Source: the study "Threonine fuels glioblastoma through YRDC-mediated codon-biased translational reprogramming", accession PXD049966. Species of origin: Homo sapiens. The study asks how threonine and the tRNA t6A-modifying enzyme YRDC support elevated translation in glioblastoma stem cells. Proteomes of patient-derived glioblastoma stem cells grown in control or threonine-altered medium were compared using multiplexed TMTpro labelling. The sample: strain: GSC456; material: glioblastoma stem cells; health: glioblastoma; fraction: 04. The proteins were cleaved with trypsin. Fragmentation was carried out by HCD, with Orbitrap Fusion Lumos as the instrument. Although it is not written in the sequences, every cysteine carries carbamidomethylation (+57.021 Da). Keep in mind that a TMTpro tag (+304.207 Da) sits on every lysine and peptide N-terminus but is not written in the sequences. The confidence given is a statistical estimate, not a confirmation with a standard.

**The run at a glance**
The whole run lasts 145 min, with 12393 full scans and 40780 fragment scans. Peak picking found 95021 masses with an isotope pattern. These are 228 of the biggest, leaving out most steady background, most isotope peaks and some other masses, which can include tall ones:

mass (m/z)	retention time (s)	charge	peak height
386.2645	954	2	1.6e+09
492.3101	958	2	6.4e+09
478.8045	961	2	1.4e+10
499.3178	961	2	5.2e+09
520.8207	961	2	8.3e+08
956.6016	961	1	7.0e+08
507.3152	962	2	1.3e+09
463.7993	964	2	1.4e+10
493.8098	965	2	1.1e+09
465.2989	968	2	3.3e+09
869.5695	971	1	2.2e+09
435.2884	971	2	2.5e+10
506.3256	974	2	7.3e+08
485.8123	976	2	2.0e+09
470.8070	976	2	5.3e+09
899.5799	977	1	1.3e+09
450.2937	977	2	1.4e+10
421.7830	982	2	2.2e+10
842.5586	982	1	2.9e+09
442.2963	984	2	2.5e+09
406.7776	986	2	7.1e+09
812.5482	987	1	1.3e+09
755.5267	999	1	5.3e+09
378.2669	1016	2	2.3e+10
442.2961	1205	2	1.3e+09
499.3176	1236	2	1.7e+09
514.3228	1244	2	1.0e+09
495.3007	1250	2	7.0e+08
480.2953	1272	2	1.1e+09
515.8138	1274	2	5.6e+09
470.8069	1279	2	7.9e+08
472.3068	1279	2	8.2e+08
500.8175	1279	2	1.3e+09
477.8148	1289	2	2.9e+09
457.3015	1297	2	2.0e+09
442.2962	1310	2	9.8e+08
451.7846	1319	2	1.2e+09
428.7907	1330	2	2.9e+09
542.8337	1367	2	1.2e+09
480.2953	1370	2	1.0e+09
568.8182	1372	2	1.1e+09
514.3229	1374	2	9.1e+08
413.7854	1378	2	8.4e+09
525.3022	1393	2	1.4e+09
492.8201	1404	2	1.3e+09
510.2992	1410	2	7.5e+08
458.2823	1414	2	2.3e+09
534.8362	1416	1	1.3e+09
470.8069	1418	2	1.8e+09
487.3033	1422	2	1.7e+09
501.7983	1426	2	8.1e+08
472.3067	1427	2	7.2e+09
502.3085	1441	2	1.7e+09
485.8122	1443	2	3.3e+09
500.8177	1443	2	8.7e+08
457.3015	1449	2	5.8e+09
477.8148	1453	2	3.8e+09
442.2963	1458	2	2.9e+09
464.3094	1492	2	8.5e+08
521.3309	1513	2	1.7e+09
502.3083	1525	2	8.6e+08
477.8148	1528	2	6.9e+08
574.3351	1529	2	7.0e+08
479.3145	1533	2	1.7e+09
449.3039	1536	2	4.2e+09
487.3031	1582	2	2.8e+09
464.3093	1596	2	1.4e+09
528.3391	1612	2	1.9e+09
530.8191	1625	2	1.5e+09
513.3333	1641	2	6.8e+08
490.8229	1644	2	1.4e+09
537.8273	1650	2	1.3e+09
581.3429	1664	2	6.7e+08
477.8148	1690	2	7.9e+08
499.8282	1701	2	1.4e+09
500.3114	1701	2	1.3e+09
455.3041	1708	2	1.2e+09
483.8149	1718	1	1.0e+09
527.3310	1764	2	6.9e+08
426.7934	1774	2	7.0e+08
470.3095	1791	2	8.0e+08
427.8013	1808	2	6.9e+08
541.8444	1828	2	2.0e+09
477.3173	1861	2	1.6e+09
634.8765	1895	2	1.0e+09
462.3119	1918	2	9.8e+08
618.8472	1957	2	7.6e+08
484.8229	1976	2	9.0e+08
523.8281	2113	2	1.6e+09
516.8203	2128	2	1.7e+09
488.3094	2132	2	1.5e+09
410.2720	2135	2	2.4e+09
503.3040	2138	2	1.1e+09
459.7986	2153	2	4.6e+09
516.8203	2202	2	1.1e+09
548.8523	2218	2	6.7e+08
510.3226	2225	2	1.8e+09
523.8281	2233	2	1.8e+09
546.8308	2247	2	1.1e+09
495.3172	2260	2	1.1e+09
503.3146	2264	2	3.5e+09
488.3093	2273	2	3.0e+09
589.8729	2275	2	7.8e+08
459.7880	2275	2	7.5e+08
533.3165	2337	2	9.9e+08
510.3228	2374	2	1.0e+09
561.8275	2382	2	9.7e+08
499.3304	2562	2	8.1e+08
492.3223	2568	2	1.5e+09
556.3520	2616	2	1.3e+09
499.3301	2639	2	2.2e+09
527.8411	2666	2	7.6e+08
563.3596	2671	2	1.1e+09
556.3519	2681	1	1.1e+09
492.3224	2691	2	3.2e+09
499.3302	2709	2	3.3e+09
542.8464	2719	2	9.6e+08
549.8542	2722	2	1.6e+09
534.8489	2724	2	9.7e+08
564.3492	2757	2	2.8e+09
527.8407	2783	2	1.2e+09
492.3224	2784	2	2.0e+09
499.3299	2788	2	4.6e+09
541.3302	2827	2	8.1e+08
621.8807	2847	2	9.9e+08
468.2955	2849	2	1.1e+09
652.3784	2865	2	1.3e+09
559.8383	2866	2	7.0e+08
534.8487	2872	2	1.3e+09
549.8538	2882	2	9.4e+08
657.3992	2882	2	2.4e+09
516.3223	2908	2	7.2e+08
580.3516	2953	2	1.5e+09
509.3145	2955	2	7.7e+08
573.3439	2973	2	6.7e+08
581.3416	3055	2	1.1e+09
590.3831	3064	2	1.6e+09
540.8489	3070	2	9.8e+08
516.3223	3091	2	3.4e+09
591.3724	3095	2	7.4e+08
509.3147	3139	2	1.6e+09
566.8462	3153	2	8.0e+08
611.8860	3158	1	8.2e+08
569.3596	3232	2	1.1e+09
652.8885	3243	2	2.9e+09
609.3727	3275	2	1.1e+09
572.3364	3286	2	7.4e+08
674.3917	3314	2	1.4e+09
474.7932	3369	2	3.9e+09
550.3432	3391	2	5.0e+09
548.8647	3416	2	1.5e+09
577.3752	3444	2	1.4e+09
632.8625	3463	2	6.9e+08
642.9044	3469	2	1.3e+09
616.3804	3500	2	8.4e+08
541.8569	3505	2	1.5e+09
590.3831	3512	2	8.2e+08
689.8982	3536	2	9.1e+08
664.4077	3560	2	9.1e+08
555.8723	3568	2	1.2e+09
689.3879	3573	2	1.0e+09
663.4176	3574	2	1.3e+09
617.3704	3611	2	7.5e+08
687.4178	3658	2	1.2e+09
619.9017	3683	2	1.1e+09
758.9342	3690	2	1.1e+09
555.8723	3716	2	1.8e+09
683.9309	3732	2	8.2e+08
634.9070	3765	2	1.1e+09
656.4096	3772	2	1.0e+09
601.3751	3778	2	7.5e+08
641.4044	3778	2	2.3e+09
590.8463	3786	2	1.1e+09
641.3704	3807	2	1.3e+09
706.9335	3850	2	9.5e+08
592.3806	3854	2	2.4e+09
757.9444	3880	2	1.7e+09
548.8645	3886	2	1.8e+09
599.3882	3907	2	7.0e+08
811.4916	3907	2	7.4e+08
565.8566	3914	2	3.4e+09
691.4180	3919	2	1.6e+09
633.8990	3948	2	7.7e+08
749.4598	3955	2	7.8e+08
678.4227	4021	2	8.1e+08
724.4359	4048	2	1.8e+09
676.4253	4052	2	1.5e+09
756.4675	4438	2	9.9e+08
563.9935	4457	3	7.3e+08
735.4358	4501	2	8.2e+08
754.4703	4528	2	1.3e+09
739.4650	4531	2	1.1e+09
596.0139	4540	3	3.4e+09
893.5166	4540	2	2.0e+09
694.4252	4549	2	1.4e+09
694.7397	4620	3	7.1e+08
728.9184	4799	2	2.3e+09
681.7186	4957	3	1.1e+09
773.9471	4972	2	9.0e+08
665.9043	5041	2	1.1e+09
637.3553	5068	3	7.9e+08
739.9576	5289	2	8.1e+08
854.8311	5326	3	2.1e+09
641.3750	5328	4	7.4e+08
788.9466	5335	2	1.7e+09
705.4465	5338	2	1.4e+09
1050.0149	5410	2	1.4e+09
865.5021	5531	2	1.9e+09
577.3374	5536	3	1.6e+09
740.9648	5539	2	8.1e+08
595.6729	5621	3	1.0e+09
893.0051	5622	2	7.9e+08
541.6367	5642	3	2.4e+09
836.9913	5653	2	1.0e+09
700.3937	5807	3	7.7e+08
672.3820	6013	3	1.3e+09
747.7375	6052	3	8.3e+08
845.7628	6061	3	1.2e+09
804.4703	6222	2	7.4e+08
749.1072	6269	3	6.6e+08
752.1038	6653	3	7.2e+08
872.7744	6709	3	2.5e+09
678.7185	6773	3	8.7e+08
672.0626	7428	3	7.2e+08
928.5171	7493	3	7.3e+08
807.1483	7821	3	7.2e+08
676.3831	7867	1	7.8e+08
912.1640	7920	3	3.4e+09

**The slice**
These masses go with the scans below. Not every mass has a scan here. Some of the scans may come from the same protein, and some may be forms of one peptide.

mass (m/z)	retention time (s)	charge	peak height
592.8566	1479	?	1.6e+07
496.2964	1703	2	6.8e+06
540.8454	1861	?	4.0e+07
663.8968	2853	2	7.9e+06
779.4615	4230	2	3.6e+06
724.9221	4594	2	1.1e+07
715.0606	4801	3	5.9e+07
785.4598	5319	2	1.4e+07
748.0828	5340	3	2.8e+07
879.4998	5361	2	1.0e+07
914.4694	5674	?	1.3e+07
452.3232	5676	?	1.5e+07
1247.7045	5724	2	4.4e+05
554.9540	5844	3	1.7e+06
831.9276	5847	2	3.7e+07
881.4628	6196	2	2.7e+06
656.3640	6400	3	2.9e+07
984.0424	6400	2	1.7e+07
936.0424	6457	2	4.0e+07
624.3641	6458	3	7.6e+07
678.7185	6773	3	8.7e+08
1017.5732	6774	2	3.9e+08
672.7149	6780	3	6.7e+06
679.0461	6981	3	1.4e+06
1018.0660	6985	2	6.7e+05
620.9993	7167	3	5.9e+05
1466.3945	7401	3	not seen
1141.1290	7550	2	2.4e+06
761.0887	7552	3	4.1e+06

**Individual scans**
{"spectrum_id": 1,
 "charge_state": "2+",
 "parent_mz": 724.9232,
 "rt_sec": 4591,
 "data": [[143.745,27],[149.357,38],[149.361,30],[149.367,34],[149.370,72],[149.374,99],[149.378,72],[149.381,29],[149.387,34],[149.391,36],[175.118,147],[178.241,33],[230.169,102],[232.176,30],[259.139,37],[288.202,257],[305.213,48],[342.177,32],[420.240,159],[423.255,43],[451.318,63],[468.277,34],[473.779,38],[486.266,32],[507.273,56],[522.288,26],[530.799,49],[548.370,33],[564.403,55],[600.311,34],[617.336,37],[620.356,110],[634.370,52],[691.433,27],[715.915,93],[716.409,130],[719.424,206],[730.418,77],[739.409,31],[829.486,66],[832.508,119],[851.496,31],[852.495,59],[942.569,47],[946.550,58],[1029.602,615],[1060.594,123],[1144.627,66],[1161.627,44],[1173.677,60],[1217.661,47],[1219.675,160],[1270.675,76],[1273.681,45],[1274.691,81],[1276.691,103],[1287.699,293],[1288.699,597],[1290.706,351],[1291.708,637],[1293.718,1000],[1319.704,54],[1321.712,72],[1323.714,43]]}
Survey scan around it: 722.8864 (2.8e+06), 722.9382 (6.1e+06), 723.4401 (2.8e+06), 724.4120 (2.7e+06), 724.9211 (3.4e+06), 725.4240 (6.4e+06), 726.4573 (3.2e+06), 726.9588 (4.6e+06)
Fragment annotation: 175.118 [y1 +R] | 617.336 [y5] | 730.418 [y6 +L] | 829.486 [y7 +V] | 942.569 [y8 +L] | 1029.602 [y9 +S] | 420.240 [b1 +D] | 507.273 [b2 +S] | 620.356 [b3 +L] | 719.424 [b4 +V] | 832.508 [b5 +L] | 946.550 [b6 +N] | 1060.594 [b7 +N] | 1173.677 [b8 +I] | 259.139 [y2-NH3] | 486.266 [y4-NH3] | 600.311 [y5-NH3] | 691.433 [a4] | 715.915 [p-H2O^2] | 716.409 [p-NH3^2] | 342.177 [int(LNN)] | 305.213 [intact tag]
Call: DSLVLNNITR
Estimated probability: 0.99
From: Ribosomal RNA processing protein 1 homolog A (RRP1, P56182)

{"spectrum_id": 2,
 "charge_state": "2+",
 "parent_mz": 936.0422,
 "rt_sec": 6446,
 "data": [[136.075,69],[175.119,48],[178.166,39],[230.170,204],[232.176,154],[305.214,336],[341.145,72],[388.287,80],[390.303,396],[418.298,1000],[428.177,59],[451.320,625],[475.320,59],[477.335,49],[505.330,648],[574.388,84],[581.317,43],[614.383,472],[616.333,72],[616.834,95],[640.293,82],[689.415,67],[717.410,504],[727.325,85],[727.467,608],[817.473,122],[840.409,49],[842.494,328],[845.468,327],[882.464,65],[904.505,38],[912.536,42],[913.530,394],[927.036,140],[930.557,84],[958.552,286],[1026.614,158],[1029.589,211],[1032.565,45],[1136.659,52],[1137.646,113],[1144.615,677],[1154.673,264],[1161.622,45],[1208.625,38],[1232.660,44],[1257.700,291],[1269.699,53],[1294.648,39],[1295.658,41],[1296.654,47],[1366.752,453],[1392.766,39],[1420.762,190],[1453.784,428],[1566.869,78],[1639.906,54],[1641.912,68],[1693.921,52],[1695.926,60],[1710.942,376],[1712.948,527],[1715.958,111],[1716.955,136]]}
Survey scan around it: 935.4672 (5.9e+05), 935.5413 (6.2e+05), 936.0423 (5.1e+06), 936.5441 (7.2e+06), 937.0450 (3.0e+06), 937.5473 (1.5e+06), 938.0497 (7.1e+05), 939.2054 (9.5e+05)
Fragment annotation: 451.320 [y1 +K] | 614.383 [y2 +Y] | 727.467 [y3 +L] | 842.494 [y4 +D] | 913.530 [y5 +A] | 1026.614 [y6 +L] | 1154.673 [y7 +Q] | 1269.699 [y8 +D] | 1366.752 [y9 +P] | 1453.784 [y10 +S] | 418.298 [b1 +I] | 505.330 [b2 +S] | 717.410 [b4 +PD] | 845.468 [b5 +Q] | 958.552 [b6 +L] | 1029.589 [b7 +A] | 1144.615 [b8 +D] | 1257.700 [b9 +L] | 1420.762 [b10 +Y] | 1136.659 [y7-H2O] | 1137.646 [y7-NH3] | 390.303 [a1] | 477.335 [a2] | 574.388 [a3] | 689.415 [a4] | 817.473 [a5] | 930.557 [a6] | 1392.766 [a10] | 927.036 [p-H2O^2] | 341.145 [int(PDQ)] | 428.177 [int(SPDQ)] | 640.293 [int(PDQLAD)] | 136.075 [Y immonium] | 305.214 [intact tag]
Call: ISPDQLADLYK
Estimated probability: 0.99
From: Alpha-enolase (ENO1, P06733)

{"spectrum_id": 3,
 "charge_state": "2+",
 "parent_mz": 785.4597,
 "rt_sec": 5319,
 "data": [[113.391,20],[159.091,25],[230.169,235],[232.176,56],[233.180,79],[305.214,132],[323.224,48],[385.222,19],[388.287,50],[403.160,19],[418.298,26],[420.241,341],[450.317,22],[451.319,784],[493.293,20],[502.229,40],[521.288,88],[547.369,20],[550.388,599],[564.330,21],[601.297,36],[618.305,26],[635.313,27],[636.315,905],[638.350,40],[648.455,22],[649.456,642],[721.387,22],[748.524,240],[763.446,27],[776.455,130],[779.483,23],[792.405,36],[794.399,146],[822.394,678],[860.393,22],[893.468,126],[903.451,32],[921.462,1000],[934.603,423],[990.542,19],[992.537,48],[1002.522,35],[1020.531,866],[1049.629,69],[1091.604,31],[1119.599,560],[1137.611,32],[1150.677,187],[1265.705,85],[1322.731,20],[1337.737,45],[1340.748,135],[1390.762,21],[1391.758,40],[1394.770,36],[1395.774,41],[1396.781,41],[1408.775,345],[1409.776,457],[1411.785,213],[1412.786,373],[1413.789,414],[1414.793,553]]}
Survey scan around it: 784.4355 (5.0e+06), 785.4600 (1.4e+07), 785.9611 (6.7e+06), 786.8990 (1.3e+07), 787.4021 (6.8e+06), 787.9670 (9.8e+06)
Fragment annotation: 451.319 [y1 +K] | 550.388 [y2 +V] | 649.456 [y3 +V] | 748.524 [y4 +V] | 934.603 [y5 +W] | 1049.629 [y6 +D] | 1150.677 [y7 +T] | 420.241 [b1 +D] | 521.288 [b2 +T] | 636.315 [b3 +D] | 822.394 [b4 +W] | 921.462 [b5 +V] | 1020.531 [b6 +V] | 1119.599 [b7 +V] | 618.305 [b3-H2O] | 903.451 [b5-H2O] | 1002.522 [b6-H2O] | 493.293 [a2] | 794.399 [a4] | 893.468 [a5] | 992.537 [a6] | 1091.604 [a7] | 776.455 [p-H2O^2] | 385.222 [int(WVV)] | 403.160 [int(TDW)] | 502.229 [int(TDWV)] | 159.091 [W immonium] | 305.214 [intact tag]
Call: DTDWVVVK
Estimated probability: 0.99
From: Phosphatidylinositol 4-kinase type 2-alpha (PI4K2A, Q9BTU6)

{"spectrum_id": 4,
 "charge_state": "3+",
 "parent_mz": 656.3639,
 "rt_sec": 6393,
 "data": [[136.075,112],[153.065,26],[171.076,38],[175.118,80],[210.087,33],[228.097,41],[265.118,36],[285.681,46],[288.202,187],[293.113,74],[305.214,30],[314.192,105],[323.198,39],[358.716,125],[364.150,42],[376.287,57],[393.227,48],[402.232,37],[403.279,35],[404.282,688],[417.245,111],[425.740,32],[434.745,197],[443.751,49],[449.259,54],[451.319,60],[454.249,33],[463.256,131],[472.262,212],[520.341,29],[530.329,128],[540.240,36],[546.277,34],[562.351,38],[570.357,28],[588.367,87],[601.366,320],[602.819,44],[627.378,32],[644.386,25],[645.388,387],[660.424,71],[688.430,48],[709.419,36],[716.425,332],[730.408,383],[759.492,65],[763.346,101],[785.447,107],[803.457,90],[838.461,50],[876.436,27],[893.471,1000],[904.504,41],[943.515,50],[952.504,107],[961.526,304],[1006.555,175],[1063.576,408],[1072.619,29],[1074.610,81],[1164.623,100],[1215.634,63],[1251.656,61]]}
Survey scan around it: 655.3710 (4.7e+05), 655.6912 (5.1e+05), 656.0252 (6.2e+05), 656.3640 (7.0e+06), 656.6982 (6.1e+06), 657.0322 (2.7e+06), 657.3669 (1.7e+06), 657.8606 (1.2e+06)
Fragment annotation: 175.118 [y1 +R] | 288.202 [y2 +L] | 417.245 [y3 +E] | 530.329 [y4 +L] | 601.366 [y5 +A] | 730.408 [y6 +E] | 893.471 [y7 +Y] | 1006.555 [y8 +I] | 1063.576 [y9 +G] | 1164.623 [y10 +T] | 1251.656 [y11 +S] | 404.282 [b1 +V] | 588.367 [b3 +PS] | 645.388 [b4 +G] | 716.425 [b5 +A] | 803.457 [b6 +S] | 904.504 [b7 +T] | 961.526 [b8 +G] | 1074.610 [b9 +I] | 876.436 [y7-NH3] | 570.357 [b3-H2O] | 627.378 [b4-H2O] | 785.447 [b6-H2O] | 943.515 [b8-H2O] | 376.287 [a1] | 688.430 [a5] | 265.118 [int(YE-CO)] | 293.113 [int(YE)] | 364.150 [int(YEA)] | 136.075 [Y immonium] | 305.214 [intact tag]
Call: VPSGASTGIYEALELR
Estimated probability: 0.99
From: Alpha-enolase (ENO1, P06733) (or a close relative)

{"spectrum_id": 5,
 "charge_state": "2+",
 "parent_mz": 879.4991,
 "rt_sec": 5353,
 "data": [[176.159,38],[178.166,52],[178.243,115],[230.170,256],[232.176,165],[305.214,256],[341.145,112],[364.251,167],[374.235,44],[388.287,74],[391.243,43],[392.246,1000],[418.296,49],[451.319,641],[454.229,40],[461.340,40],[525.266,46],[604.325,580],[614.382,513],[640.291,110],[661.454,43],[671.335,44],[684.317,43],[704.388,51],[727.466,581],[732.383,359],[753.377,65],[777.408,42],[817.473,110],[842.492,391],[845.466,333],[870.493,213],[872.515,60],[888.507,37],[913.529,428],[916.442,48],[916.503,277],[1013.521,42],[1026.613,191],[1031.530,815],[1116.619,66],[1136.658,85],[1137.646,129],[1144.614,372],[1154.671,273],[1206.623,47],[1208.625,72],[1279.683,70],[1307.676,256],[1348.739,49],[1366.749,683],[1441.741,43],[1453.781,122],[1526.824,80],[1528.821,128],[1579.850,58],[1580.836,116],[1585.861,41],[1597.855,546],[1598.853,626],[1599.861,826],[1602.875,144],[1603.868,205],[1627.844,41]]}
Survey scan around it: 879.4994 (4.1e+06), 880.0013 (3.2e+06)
Against scan 2, this peptide measures about 113.09 Da lighter. Recurring here: that scan's y1, y2, y3, y4, y5, y6, y7 and y9. Shifted by that mass: scan 2's b2 to 392.246 (b1 here), b4 to 604.325 (b3 here), b5 to 732.383 (b4 here), b6 to 845.466 (b5 here), b7 to 916.503 (b6 here).
Fragment annotation: 451.319 [y1 +K] | 614.382 [y2 +Y] | 727.466 [y3 +L] | 842.492 [y4 +D] | 913.529 [y5 +A] | 1026.613 [y6 +L] | 1154.671 [y7 +Q] | 1366.749 [y9 +PD] | 392.246 [b1 +S] | 604.325 [b3 +PD] | 732.383 [b4 +Q] | 845.466 [b5 +L] | 916.503 [b6 +A] | 1031.530 [b7 +D] | 1144.614 [b8 +L] | 1307.676 [b9 +Y] | 1136.658 [y7-H2O] | 1137.646 [y7-NH3] | 1348.739 [y9-H2O] | 1013.521 [b7-H2O] | 364.251 [a1] | 704.388 [a4] | 817.473 [a5] | 888.507 [a6] | 1116.619 [a8] | 1279.683 [a9] | 870.493 [p-H2O^2] | 341.145 [int(PDQ)] | 454.229 [int(PDQL)] | 525.266 [int(PDQLA)] | 640.291 [int(PDQLAD)] | 305.214 [intact tag]
Call: SPDQLADLYK
Estimated probability: 0.99
From: Alpha-enolase (ENO1, P06733)

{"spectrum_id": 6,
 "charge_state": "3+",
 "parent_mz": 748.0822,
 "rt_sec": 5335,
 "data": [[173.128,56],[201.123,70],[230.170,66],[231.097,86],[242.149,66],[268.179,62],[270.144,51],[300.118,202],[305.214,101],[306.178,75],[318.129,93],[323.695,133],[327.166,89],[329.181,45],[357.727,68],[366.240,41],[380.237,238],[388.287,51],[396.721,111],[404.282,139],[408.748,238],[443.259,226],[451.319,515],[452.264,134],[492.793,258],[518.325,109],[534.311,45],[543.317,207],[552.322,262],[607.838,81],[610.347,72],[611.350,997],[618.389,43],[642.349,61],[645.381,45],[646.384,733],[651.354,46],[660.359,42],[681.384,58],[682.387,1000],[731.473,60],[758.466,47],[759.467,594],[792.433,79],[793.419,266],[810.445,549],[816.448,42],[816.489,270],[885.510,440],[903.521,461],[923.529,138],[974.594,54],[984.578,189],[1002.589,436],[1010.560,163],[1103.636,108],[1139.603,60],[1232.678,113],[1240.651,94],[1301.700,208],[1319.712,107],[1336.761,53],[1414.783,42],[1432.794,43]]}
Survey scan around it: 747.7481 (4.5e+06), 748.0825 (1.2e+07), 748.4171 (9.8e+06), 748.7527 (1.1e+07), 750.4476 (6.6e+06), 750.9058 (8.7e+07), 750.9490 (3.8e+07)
Fragment annotation: 451.319 [y1 +K] | 611.350 [y2 +C] | 306.178 [y2^2] | 682.387 [y3 +A] | 810.445 [y4 +Q] | 923.529 [y5 +L] | 1010.560 [y6 +S] | 1139.603 [y7 +E] | 1240.651 [y8 +T] | 404.282 [b1 +V] | 518.325 [b2 +N] | 646.384 [b3 +Q] | 759.467 [b4 +I] | 816.489 [b5 +G] | 903.521 [b6 +S] | 1002.589 [b7 +V] | 1103.636 [b8 +T] | 1232.678 [b9 +E] | 1319.712 [b10 +S] | 1432.794 [b11 +L] | 792.433 [y4-H2O] | 793.419 [y4-NH3] | 885.510 [b6-H2O] | 984.578 [b7-H2O] | 1301.700 [b10-H2O] | 1414.783 [b11-H2O] | 618.389 [a3] | 731.473 [a4] | 974.594 [a7] | 173.128 [int(VT-CO)] | 201.123 [int(VT)] | 231.097 [int(TE)] | 242.149 [int(QI)] | 300.118 [int(TES-H2O)] | 318.129 [int(TES)] | 329.181 [int(SLQ)] | 305.214 [intact tag]
Call: VNQIGSVTESLQACK
Estimated probability: 0.85
Could also be: VNQIGSVTESIQACK - 0.15
From: Alpha-enolase (ENO1, P06733) (or a close relative)

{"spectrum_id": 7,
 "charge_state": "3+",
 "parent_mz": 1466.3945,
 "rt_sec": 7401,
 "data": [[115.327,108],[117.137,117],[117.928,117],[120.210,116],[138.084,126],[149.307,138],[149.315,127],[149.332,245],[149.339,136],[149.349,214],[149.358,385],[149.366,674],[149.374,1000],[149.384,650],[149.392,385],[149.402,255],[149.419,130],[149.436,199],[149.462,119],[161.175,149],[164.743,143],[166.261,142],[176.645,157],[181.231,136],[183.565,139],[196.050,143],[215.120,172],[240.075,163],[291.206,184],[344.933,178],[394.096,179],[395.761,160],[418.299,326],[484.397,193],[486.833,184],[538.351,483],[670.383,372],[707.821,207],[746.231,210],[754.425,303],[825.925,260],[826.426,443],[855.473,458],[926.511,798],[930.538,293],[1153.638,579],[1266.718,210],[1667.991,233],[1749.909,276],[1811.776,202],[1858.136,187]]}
Fragment annotation: none made
Call: unassigned

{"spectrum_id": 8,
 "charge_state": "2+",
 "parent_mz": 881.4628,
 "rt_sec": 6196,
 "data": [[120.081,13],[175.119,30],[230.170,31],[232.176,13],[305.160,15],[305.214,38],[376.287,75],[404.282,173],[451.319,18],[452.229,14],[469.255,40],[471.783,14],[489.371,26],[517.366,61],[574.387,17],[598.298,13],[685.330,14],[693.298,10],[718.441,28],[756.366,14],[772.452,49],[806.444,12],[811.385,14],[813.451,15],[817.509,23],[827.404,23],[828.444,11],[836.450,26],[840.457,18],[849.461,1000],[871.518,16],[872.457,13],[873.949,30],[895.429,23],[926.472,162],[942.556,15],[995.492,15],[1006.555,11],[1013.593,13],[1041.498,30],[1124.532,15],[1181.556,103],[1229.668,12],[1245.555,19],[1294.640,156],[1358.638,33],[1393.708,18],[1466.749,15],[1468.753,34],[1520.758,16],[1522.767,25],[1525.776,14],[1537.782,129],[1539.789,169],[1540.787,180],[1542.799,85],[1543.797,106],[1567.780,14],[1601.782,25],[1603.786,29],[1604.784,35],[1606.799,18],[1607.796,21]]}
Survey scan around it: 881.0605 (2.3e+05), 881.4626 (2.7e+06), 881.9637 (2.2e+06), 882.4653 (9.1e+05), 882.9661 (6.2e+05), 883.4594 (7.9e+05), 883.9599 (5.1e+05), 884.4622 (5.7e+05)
Fragment annotation: 175.119 [y1 +R] | 469.255 [y3 +FF] | 598.298 [y4 +E] | 685.330 [y5 +S] | 756.366 [y6 +A] | 827.404 [y7 +A] | 926.472 [y8 +V] | 1041.498 [y9 +D] | 1245.555 [y11 +GM(+15.99)] | 1358.638 [y12 +I] | 404.282 [b1 +V] | 517.366 [b2 +I] | 574.387 [b3 +G] | 836.450 [b5 +M(+15.99)D] | 1006.555 [b7 +VA] | 305.160 [y2-NH3] | 452.229 [y3-NH3] | 1124.532 [y10-CH4SO] | 1181.556 [y11-CH4SO] | 1294.640 [y12-CH4SO] | 772.452 [b5-CH4SO] | 871.518 [b6-CH4SO] | 942.556 [b7-CH4SO] | 1013.593 [b8-CH4SO] | 1229.668 [b10-CH4SO] | 376.287 [a1] | 489.371 [a2] | 849.461 [p-CH4SO^2] | 872.457 [p-H2O^2] | 120.081 [F immonium] | 305.214 [intact tag]
Call: VIGM(+15.99)DVAASEFFR
Estimated probability: 0.99
From: Alpha-enolase (ENO1, P06733)

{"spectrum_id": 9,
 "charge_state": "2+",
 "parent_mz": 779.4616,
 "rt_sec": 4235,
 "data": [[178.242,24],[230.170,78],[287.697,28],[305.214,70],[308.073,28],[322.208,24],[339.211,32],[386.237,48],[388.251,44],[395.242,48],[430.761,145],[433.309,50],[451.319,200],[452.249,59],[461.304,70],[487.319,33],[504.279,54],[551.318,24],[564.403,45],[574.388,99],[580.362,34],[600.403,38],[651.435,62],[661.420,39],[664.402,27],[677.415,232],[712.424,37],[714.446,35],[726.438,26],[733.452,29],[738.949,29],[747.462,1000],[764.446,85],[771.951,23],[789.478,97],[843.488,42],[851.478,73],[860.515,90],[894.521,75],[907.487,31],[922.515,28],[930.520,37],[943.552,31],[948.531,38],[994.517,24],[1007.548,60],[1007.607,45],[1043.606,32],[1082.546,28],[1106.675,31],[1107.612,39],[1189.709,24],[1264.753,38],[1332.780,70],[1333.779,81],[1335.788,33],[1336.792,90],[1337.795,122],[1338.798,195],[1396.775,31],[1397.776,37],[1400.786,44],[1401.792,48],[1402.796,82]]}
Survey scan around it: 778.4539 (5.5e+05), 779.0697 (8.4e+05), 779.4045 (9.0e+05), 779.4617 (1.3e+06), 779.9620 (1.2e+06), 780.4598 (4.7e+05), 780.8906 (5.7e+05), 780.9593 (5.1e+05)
Fragment annotation: 451.319 [y1 +K] | 564.403 [y2 +L] | 651.435 [y3 +S] | 894.521 [y5 +NE] | 1007.607 [y6 +L] | 1106.675 [y7 +V] | 452.249 [b1 +M(+15.99)] | 551.318 [b2 +V] | 664.402 [b3 +L] | 907.487 [b5 +NE] | 994.517 [b6 +S] | 1107.612 [b7 +L] | 433.309 [y1-H2O] | 487.319 [b2-CH4SO] | 600.403 [b3-CH4SO] | 714.446 [b4-CH4SO] | 843.488 [b5-CH4SO] | 930.520 [b6-CH4SO] | 1043.606 [b7-CH4SO] | 747.462 [p-CH4SO^2] | 305.214 [intact tag]
Call: M(+15.99)VLNESLK
Estimated probability: 0.90
From: Ribosomal RNA processing protein 1 homolog A (RRP1, P56182)
Likely interfering peptide: GVLSQAM(+15.99)VM(+15.99)CASSPEK/3 at m/z 779.07, with 461.304 [b2] | 574.388 [b3] | 580.362 [y2] | 661.420 [b4] | 677.415 [y3] | 764.446 [y4] | 789.478 [b5] | 851.478 [y5] | 860.515 [b6] | 922.515 [y6] | 1007.548 [b7] | 1082.546 [y7]

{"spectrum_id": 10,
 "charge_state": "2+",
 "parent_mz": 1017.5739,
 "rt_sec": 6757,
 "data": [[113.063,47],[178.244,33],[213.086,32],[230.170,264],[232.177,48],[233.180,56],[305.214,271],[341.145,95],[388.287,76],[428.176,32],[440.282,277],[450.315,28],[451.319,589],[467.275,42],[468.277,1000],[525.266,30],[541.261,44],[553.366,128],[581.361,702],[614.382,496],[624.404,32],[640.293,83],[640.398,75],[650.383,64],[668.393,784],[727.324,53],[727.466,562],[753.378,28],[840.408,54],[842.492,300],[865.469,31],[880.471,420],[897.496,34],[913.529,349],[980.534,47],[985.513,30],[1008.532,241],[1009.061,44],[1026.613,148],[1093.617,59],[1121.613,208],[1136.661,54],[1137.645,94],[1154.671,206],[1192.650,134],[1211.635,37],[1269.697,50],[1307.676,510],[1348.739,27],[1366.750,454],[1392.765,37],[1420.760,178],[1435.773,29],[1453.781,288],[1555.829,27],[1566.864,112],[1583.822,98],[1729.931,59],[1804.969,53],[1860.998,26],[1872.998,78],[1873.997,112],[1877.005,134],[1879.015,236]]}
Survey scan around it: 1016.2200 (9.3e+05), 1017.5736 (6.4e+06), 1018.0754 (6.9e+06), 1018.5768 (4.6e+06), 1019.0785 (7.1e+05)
Compared with scan 2, this peptide measures about 163.06 Da heavier. Recurring here: scan 2's y3, y4, y5, y6, y7, y8, y9 and y10. Moved by the same mass: that scan's b1 to 581.361 (b2 here), b2 to 668.393 (b3 here), b4 to 880.471 (b5 here), b5 to 1008.532 (b6 here), b6 to 1121.613 (b7 here).
Fragment annotation: 451.319 [y1 +K] | 614.382 [y2 +Y] | 727.466 [y3 +L] | 842.492 [y4 +D] | 913.529 [y5 +A] | 1026.613 [y6 +L] | 1154.671 [y7 +Q] | 1269.697 [y8 +D] | 1366.750 [y9 +P] | 1453.781 [y10 +S] | 1566.864 [y11 +I] | 468.277 [b1 +Y] | 581.361 [b2 +I] | 668.393 [b3 +S] | 880.471 [b5 +PD] | 1008.532 [b6 +Q] | 1121.613 [b7 +L] | 1192.650 [b8 +A] | 1307.676 [b9 +D] | 1420.760 [b10 +L] | 1583.822 [b11 +Y] | 1136.661 [y7-H2O] | 1137.645 [y7-NH3] | 1348.739 [y9-H2O] | 1435.773 [y10-H2O] | 650.383 [b3-H2O] | 440.282 [a1] | 553.366 [a2] | 640.398 [a3] | 980.534 [a6] | 1093.617 [a7] | 1392.765 [a10] | 1555.829 [a11] | 1009.061 [p-NH3^2] | 213.086 [int(PD)] | 341.145 [int(PDQ)] | 428.176 [int(SPDQ)] | 525.266 [int(PDQLA)] | 640.293 [int(PDQLAD)] | 305.214 [intact tag]
Call: YISPDQLADLYK
Estimated probability: 0.99
From: Alpha-enolase (ENO1, P06733)

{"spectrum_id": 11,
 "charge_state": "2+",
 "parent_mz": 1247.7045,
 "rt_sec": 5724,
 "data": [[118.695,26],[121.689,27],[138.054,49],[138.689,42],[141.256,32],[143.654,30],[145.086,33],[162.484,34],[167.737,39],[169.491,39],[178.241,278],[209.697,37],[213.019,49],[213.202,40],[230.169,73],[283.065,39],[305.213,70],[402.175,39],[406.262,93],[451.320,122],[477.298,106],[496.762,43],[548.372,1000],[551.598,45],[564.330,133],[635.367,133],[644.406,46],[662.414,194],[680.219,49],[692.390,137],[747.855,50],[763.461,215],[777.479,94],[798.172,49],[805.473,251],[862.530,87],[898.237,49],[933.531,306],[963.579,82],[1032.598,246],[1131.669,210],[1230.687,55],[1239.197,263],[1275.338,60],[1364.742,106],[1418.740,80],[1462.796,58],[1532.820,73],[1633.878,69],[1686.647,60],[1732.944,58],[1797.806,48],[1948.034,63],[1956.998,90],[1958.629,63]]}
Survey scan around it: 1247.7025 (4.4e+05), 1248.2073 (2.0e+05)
Fragment annotation: 451.320 [y1 +K] | 548.372 [y2 +P] | 662.414 [y3 +N] | 763.461 [y4 +T] | 862.530 [y5 +V] | 963.579 [y6 +T] | 1462.796 [y11] | 406.262 [b1 +T] | 477.298 [b2 +A] | 564.330 [b3 +S] | 635.367 [b4 +A] | 692.390 [b5 +G] | 805.473 [b6 +I] | 933.531 [b7 +Q] | 1032.598 [b8 +V] | 1131.669 [b9 +V] | 1418.740 [b12 +GDD] | 644.406 [y3-H2O] | 777.479 [a6] | 1239.197 [p-NH3^2] | 305.213 [intact tag]
Call: TASAGIQVVGDDLTVTNPK
Estimated probability: 0.99
From: Alpha-enolase (ENO1, P06733)

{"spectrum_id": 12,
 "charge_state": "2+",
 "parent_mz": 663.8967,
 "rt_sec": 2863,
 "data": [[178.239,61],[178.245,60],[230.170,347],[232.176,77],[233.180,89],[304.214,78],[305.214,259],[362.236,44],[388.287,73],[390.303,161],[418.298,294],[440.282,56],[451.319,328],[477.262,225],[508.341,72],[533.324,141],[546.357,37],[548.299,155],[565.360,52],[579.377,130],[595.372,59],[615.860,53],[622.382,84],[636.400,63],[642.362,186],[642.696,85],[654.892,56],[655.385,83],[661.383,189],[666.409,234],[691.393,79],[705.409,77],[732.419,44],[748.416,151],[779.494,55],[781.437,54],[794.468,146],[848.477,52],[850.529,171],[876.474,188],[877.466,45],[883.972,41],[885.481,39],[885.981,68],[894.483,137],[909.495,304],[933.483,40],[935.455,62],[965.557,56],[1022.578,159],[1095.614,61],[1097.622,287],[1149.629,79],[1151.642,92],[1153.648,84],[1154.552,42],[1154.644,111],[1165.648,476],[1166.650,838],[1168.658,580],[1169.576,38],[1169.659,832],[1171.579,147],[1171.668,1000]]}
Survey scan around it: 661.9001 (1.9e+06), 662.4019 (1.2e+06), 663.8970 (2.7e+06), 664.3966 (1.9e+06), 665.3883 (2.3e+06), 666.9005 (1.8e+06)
Fragment annotation: 451.319 [y1 +K] | 579.377 [y2 +Q] | 666.409 [y3 +S] | 779.494 [y4 +L] | 850.529 [y5 +A] | 965.557 [y6 +D] | 362.236 [b1 +G] | 477.262 [b2 +D] | 548.299 [b3 +A] | 661.383 [b4 +L] | 748.416 [b5 +S] | 876.474 [b6 +Q] | 848.477 [a6] | 654.892 [p-H2O^2] | 655.385 [p-NH3^2] | 305.214 [intact tag]
Call: GDALSQK
Estimated probability: 0.99
From: Ribosomal RNA processing protein 1 homolog A (RRP1, P56182)

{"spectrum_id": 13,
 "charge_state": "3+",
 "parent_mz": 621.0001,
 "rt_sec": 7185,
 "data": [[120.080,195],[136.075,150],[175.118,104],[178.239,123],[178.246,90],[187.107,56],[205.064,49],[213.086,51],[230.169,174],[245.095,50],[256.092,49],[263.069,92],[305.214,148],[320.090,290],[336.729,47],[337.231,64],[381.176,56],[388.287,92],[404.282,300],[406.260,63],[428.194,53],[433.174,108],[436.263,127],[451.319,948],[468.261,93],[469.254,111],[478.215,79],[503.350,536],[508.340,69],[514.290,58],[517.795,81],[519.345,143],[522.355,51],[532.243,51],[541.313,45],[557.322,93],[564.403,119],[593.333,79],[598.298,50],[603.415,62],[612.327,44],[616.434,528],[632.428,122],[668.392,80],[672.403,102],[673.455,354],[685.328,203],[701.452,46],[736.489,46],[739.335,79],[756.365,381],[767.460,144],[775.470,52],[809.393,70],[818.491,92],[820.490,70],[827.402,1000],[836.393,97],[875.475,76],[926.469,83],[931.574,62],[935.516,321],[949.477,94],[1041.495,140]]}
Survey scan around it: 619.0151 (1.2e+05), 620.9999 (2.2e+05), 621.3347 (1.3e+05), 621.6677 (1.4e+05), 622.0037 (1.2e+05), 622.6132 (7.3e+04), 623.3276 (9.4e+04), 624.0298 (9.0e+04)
Relative to scan 8, the neutral mass is about 99.07 Da heavier. The peaks in common include scan 8's y1, y3, y4, y5, y6, y7, y8 and y9. Moved by the same mass: that scan's b2 to 616.434 (b3 here), b3 to 673.455 (b4 here), b5 to 935.516 (b6 here).
Fragment annotation: 175.118 [y1 +R] | 469.254 [y3 +FF] | 598.298 [y4 +E] | 685.328 [y5 +S] | 756.365 [y6 +A] | 827.402 [y7 +A] | 926.469 [y8 +V] | 1041.495 [y9 +D] | 404.282 [b1 +V] | 503.350 [b2 +V] | 616.434 [b3 +I] | 673.455 [b4 +G] | 820.490 [b5 +M(+15.99)] | 935.516 [b6 +D] | 739.335 [y6-NH3] | 809.393 [y7-H2O] | 205.064 [int(GM(+15.99))] | 263.069 [int(M(+15.99)D)] | 320.090 [int(GM(+15.99)D)] | 433.174 [int(IGM(+15.99)D)] | 120.080 [F immonium] | 305.214 [intact tag]
Call: VVIGM(+15.99)DVAASEFFR
Estimated probability: 0.99
From: Alpha-enolase (ENO1, P06733)

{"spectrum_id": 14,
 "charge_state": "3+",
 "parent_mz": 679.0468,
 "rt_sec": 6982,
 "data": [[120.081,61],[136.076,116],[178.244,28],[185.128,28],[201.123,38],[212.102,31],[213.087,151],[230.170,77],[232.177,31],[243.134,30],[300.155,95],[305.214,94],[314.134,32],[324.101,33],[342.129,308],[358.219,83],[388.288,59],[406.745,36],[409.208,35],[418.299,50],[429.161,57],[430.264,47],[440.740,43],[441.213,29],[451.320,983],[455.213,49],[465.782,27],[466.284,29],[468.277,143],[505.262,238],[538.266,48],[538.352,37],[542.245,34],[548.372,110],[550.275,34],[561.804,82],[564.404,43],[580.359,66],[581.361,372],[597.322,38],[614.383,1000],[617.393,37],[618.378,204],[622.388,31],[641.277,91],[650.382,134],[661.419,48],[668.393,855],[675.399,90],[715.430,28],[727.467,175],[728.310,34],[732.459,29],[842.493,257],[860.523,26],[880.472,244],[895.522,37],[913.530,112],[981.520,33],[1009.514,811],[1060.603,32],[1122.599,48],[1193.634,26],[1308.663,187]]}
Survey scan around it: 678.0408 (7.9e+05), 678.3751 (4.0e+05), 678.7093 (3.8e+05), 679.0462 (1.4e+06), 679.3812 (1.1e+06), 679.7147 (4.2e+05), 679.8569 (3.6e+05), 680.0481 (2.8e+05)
Compared with scan 10, the neutral mass is about 0.99 Da heavier. The peaks in common include that scan's b2, b3, b5, y1, y2, y3, y4 and y5. Shifted by that mass: that scan's b6 to 1009.514, b7 to 1122.599, b8 to 1193.634, b9 to 1308.663.
Fragment annotation: 451.320 [y1 +K] | 614.383 [y2 +Y] | 727.467 [y3 +L] | 842.493 [y4 +D] | 913.530 [y5 +A] | 468.277 [b1 +Y] | 581.361 [b2 +I] | 668.393 [b3 +S] | 880.472 [b5 +PD] | 1009.514 [b6 +Q(+0.98)] | 1122.599 [b7 +L] | 1193.634 [b8 +A] | 1308.663 [b9 +D] | 895.522 [y5-H2O] | 650.382 [b3-H2O] | 981.520 [a6] | 185.128 [int(LA)] | 201.123 [int(IS)] | 213.087 [int(PD)] | 243.134 [int(Q(+0.98)L)] | 300.155 [int(LAD)] | 342.129 [int(PDQ(+0.98))] | 429.161 [int(SPDQ(+0.98))] | 455.213 [int(PDQ(+0.98)L)] | 641.277 [int(PDQ(+0.98)LAD)] | 136.076 [Y immonium] | 305.214 [intact tag]
Call: YISPDQ(+0.98)LADLYK
Estimated probability: 0.99
From: Alpha-enolase (ENO1, P06733)

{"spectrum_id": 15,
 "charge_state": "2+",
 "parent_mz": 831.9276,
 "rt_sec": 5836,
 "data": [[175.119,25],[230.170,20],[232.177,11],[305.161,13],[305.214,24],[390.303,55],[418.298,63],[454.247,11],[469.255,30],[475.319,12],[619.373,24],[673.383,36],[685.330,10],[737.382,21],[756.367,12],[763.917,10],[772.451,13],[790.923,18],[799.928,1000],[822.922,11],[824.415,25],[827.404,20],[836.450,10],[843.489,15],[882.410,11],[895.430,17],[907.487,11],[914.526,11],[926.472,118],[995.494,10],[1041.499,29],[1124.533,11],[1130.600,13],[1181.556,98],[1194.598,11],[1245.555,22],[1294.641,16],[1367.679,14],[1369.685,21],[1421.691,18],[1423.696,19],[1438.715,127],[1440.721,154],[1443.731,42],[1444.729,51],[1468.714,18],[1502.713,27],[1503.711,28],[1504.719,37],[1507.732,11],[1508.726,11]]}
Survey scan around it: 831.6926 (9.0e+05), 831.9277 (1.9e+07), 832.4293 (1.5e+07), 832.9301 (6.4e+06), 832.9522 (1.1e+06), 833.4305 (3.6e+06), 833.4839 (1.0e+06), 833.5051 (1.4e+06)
Compared with scan 8, the neutral mass is about 99.07 Da lighter. Shared peaks include scan 8's y1, y3, y5, y6, y7, y8, y9 and y11. Moved by the same mass: that scan's b2 to 418.298 (b1 here), b3 to 475.319 (b2 here), b5 to 737.382 (b4 here), b7 to 907.487 (b6 here).
Fragment annotation: 175.119 [y1 +R] | 469.255 [y3 +FF] | 685.330 [y5 +SE] | 756.367 [y6 +A] | 827.404 [y7 +A] | 926.472 [y8 +V] | 1041.499 [y9 +D] | 1245.555 [y11 +GM(+15.99)] | 418.298 [b1 +I] | 475.319 [b2 +G] | 737.382 [b4 +M(+15.99)D] | 836.450 [b5 +V] | 907.487 [b6 +A] | 1194.598 [b9 +ASE] | 305.161 [y2-NH3] | 1124.533 [y10-CH4SO] | 1181.556 [y11-CH4SO] | 673.383 [b4-CH4SO] | 772.451 [b5-CH4SO] | 843.489 [b6-CH4SO] | 914.526 [b7-CH4SO] | 1130.600 [b9-CH4SO] | 390.303 [a1] | 799.928 [p-CH4SO^2] | 822.922 [p-H2O^2] | 305.214 [intact tag]
Call: IGM(+15.99)DVAASEFFR
Estimated probability: 0.99
From: Alpha-enolase (ENO1, P06733)

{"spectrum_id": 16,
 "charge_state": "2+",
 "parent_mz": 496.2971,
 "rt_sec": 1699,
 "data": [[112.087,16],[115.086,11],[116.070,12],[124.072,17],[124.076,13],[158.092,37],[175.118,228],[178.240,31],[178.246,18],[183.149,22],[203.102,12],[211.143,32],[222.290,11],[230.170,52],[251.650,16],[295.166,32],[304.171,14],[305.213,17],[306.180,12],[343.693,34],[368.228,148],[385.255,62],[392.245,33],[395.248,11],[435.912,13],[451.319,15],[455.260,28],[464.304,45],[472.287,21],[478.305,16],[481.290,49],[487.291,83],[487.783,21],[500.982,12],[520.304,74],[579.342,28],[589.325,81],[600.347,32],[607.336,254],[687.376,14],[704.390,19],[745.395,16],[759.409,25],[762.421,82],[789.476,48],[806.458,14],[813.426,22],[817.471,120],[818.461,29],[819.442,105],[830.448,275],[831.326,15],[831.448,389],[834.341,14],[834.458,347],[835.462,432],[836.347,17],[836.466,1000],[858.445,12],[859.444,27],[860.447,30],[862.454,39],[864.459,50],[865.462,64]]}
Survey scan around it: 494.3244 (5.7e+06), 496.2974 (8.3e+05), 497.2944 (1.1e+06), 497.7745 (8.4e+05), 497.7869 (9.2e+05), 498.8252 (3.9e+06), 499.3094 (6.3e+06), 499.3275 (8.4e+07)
Fragment annotation: none made
Call: no confident match

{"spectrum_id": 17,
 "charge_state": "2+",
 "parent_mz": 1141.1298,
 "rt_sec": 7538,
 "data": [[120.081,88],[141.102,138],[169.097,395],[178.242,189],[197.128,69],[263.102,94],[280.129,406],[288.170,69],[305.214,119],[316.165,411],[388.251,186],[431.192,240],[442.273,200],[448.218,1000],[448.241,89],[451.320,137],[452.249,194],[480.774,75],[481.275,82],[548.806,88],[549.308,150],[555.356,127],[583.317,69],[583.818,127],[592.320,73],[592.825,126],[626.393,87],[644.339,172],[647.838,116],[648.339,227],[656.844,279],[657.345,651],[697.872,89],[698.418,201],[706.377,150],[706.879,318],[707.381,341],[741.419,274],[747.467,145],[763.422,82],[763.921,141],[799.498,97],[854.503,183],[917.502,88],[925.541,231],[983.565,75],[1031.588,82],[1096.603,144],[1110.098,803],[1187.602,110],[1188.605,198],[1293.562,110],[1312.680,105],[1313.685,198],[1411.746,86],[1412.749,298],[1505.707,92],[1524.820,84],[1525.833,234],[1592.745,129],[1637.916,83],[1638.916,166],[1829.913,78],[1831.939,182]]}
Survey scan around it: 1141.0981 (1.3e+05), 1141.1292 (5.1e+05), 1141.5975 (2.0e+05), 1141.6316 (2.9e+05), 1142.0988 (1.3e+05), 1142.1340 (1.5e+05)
Fragment annotation: 280.129 [y2 +FN] | 448.218 [y4 +PA] | 644.339 [y6 +PV] | 442.273 [b1 +H] | 555.356 [b2 +I] | 626.393 [b3 +A] | 741.419 [b4 +D] | 854.503 [b5 +L] | 925.541 [b6 +A] | 1096.603 [b8 +GN] | 592.320 [b9^2 +S] | 1312.680 [b10 +E] | 656.844 [b10^2] | 1411.746 [b11 +V] | 706.377 [b11^2] | 1524.820 [b12 +I] | 1637.916 [b13 +L] | 263.102 [y2-NH3] | 431.192 [y4-NH3] | 583.317 [b9-H2O^2] | 647.838 [b10-H2O^2] | 316.165 [int(PAF)] | 120.081 [F immonium] | 305.214 [intact tag]
Call: HIADLAGNSEVILPVPAFN
Estimated probability: 0.99
From: Alpha-enolase (ENO1, P06733)

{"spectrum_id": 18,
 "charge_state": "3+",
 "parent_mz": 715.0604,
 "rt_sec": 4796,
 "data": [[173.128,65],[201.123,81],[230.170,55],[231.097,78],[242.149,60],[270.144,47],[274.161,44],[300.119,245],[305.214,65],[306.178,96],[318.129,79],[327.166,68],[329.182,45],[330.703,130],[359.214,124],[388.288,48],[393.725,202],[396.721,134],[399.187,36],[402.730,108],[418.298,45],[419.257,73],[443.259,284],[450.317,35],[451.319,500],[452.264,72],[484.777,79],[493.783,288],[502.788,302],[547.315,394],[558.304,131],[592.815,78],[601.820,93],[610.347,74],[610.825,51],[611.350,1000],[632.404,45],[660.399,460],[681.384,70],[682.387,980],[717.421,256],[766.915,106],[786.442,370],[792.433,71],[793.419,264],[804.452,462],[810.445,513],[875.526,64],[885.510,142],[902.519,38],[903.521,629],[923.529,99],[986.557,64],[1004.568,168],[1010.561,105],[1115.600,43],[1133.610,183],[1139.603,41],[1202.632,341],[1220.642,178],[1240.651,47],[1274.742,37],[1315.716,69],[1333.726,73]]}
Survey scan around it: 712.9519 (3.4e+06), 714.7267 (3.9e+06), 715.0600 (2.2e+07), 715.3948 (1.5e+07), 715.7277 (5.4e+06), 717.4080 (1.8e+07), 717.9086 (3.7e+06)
Against scan 6, this peptide measures about 99.07 Da lighter. The peaks in common include that scan's y2, y2^2, y3, y4, y5, y6, y7 and y8. Moved by the same mass: scan 6's b2 to 419.257 (b1 here), b3 to 547.315 (b2 here), b4 to 660.399 (b3 here), b5 to 717.421 (b4 here), b6 to 804.452 (b5 here).
Fragment annotation: 451.319 [y1 +K] | 611.350 [y2 +C] | 306.178 [y2^2] | 682.387 [y3 +A] | 810.445 [y4 +Q] | 923.529 [y5 +L] | 1010.561 [y6 +S] | 1139.603 [y7 +E] | 1240.651 [y8 +T] | 419.257 [b1 +N] | 547.315 [b2 +Q] | 660.399 [b3 +I] | 717.421 [b4 +G] | 804.452 [b5 +S] | 903.521 [b6 +V] | 1004.568 [b7 +T] | 1133.610 [b8 +E] | 1220.642 [b9 +S] | 1333.726 [b10 +L] | 792.433 [y4-H2O] | 793.419 [y4-NH3] | 786.442 [b5-H2O] | 885.510 [b6-H2O] | 986.557 [b7-H2O] | 1115.600 [b8-H2O] | 1202.632 [b9-H2O] | 1315.716 [b10-H2O] | 632.404 [a3] | 875.526 [a6] | 173.128 [int(VT-CO)] | 201.123 [int(VT)] | 231.097 [int(TE)] | 242.149 [int(QI)] | 300.119 [int(TES-H2O)] | 318.129 [int(TES)] | 329.182 [int(SLQ)] | 305.214 [intact tag]
Call: NQIGSVTESLQACK
Estimated probability: 0.80
Could also be: NQIGSVTESIQACK - 0.20
From: Alpha-enolase (ENO1, P06733) (or a close relative)

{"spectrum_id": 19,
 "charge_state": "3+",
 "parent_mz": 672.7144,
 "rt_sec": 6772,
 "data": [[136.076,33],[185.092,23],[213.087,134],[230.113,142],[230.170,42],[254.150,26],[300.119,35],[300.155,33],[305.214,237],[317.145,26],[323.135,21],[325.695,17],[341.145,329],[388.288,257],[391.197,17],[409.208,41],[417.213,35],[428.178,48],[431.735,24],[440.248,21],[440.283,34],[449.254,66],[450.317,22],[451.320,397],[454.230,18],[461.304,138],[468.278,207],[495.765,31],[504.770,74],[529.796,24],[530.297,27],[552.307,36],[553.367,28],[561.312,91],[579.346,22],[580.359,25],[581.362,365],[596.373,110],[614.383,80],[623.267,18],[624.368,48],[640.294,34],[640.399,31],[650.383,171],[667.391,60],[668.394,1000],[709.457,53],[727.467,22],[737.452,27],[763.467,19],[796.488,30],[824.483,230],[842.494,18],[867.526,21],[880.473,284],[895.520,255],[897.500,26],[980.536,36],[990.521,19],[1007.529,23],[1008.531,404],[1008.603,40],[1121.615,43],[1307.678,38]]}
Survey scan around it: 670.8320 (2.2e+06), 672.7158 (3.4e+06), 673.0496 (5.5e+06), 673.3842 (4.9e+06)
Relative to scan 10, this peptide measures about 18.01 Da lighter. Shared peaks include that scan's b2, b3, b5, b6, b7, y1, y2 and y3. Shifted by that mass: that scan's y4 to 824.483, y5 to 895.520, y6 to 1008.603.
Fragment annotation: 451.320 [y1 +K] | 614.383 [y2 +Y] | 727.467 [y3 +L] | 824.483 [y4 +D(-18.01)] | 895.520 [y5 +A] | 1008.603 [y6 +L] | 468.278 [b1 +Y] | 581.362 [b2 +I] | 668.394 [b3 +S] | 880.473 [b5 +PD] | 1008.531 [b6 +Q] | 1121.615 [b7 +L] | 596.373 [y2-H2O] | 709.457 [y3-H2O] | 650.383 [b3-H2O] | 990.521 [b6-H2O] | 440.283 [a1] | 553.367 [a2] | 640.399 [a3] | 980.536 [a6] | 185.092 [int(SP)] | 213.087 [int(PD)] | 300.119 [int(SPD)] | 341.145 [int(PDQ)] | 428.178 [int(SPDQ)] | 454.230 [int(PDQL)] | 136.076 [Y immonium] | 305.214 [intact tag]
Call: YISPDQLAD(-18.01)LYK
Estimated probability: 0.70
From: Alpha-enolase (ENO1, P06733), if the peptide is right

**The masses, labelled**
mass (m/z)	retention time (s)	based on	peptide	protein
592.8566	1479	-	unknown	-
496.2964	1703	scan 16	unknown	-
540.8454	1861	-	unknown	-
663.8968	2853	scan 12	GDALSQK	RRP1
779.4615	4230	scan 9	M(+15.99)VLNESLK	RRP1
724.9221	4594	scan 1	DSLVLNNITR	RRP1
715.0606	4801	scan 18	NQIGSVTESLQACK (I or L uncertain)	ENO1 (or a close relative)
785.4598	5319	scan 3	DTDWVVVK	PI4K2A
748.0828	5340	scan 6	VNQIGSVTESLQACK	ENO1 (or a close relative)
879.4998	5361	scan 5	SPDQLADLYK	ENO1
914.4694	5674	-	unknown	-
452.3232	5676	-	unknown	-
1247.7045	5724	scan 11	TASAGIQVVGDDLTVTNPK	ENO1
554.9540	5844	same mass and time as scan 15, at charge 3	IGM(+15.99)DVAASEFFR	ENO1
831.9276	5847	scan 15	IGM(+15.99)DVAASEFFR	ENO1
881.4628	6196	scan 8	VIGM(+15.99)DVAASEFFR	ENO1
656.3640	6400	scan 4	VPSGASTGIYEALELR	ENO1 (or a close relative)
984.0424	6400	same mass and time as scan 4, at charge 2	VPSGASTGIYEALELR	ENO1 (or a close relative)
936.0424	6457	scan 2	ISPDQLADLYK	ENO1
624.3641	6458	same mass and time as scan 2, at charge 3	ISPDQLADLYK	ENO1
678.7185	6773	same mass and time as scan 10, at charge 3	YISPDQLADLYK	ENO1
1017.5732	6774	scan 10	YISPDQLADLYK	ENO1
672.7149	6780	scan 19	YISPDQLAD(-18.01)LYK (uncertain)	ENO1, if the peptide is right
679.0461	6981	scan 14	YISPDQ(+0.98)LADLYK	ENO1
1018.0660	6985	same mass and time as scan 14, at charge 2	YISPDQ(+0.98)LADLYK	ENO1
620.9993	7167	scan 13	VVIGM(+15.99)DVAASEFFR	ENO1
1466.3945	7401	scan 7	unknown	-
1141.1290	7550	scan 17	HIADLAGNSEVILPVPAFN	ENO1
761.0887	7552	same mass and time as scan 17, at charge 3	HIADLAGNSEVILPVPAFN	ENO1

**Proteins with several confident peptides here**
- Scans 1, 9 and 12: 3 peptides of Ribosomal RNA processing protein 1 homolog A (RRP1, P56182). These scans cover residues 124-131, 206-215 and 257-263 of its 461 residues.
- Scans 2, 4, 5, 6, 8, 10, 11, 13, 14, 15, 17 and 18: 11 peptides of Alpha-enolase (ENO1, P06733). These scans cover residues 35-50, 133-151, 240-253, 270-281, 308-326 and 344-358 of its 434 residues. 3 of the peptides could also come from a close relative. Scan 19 may belong here too.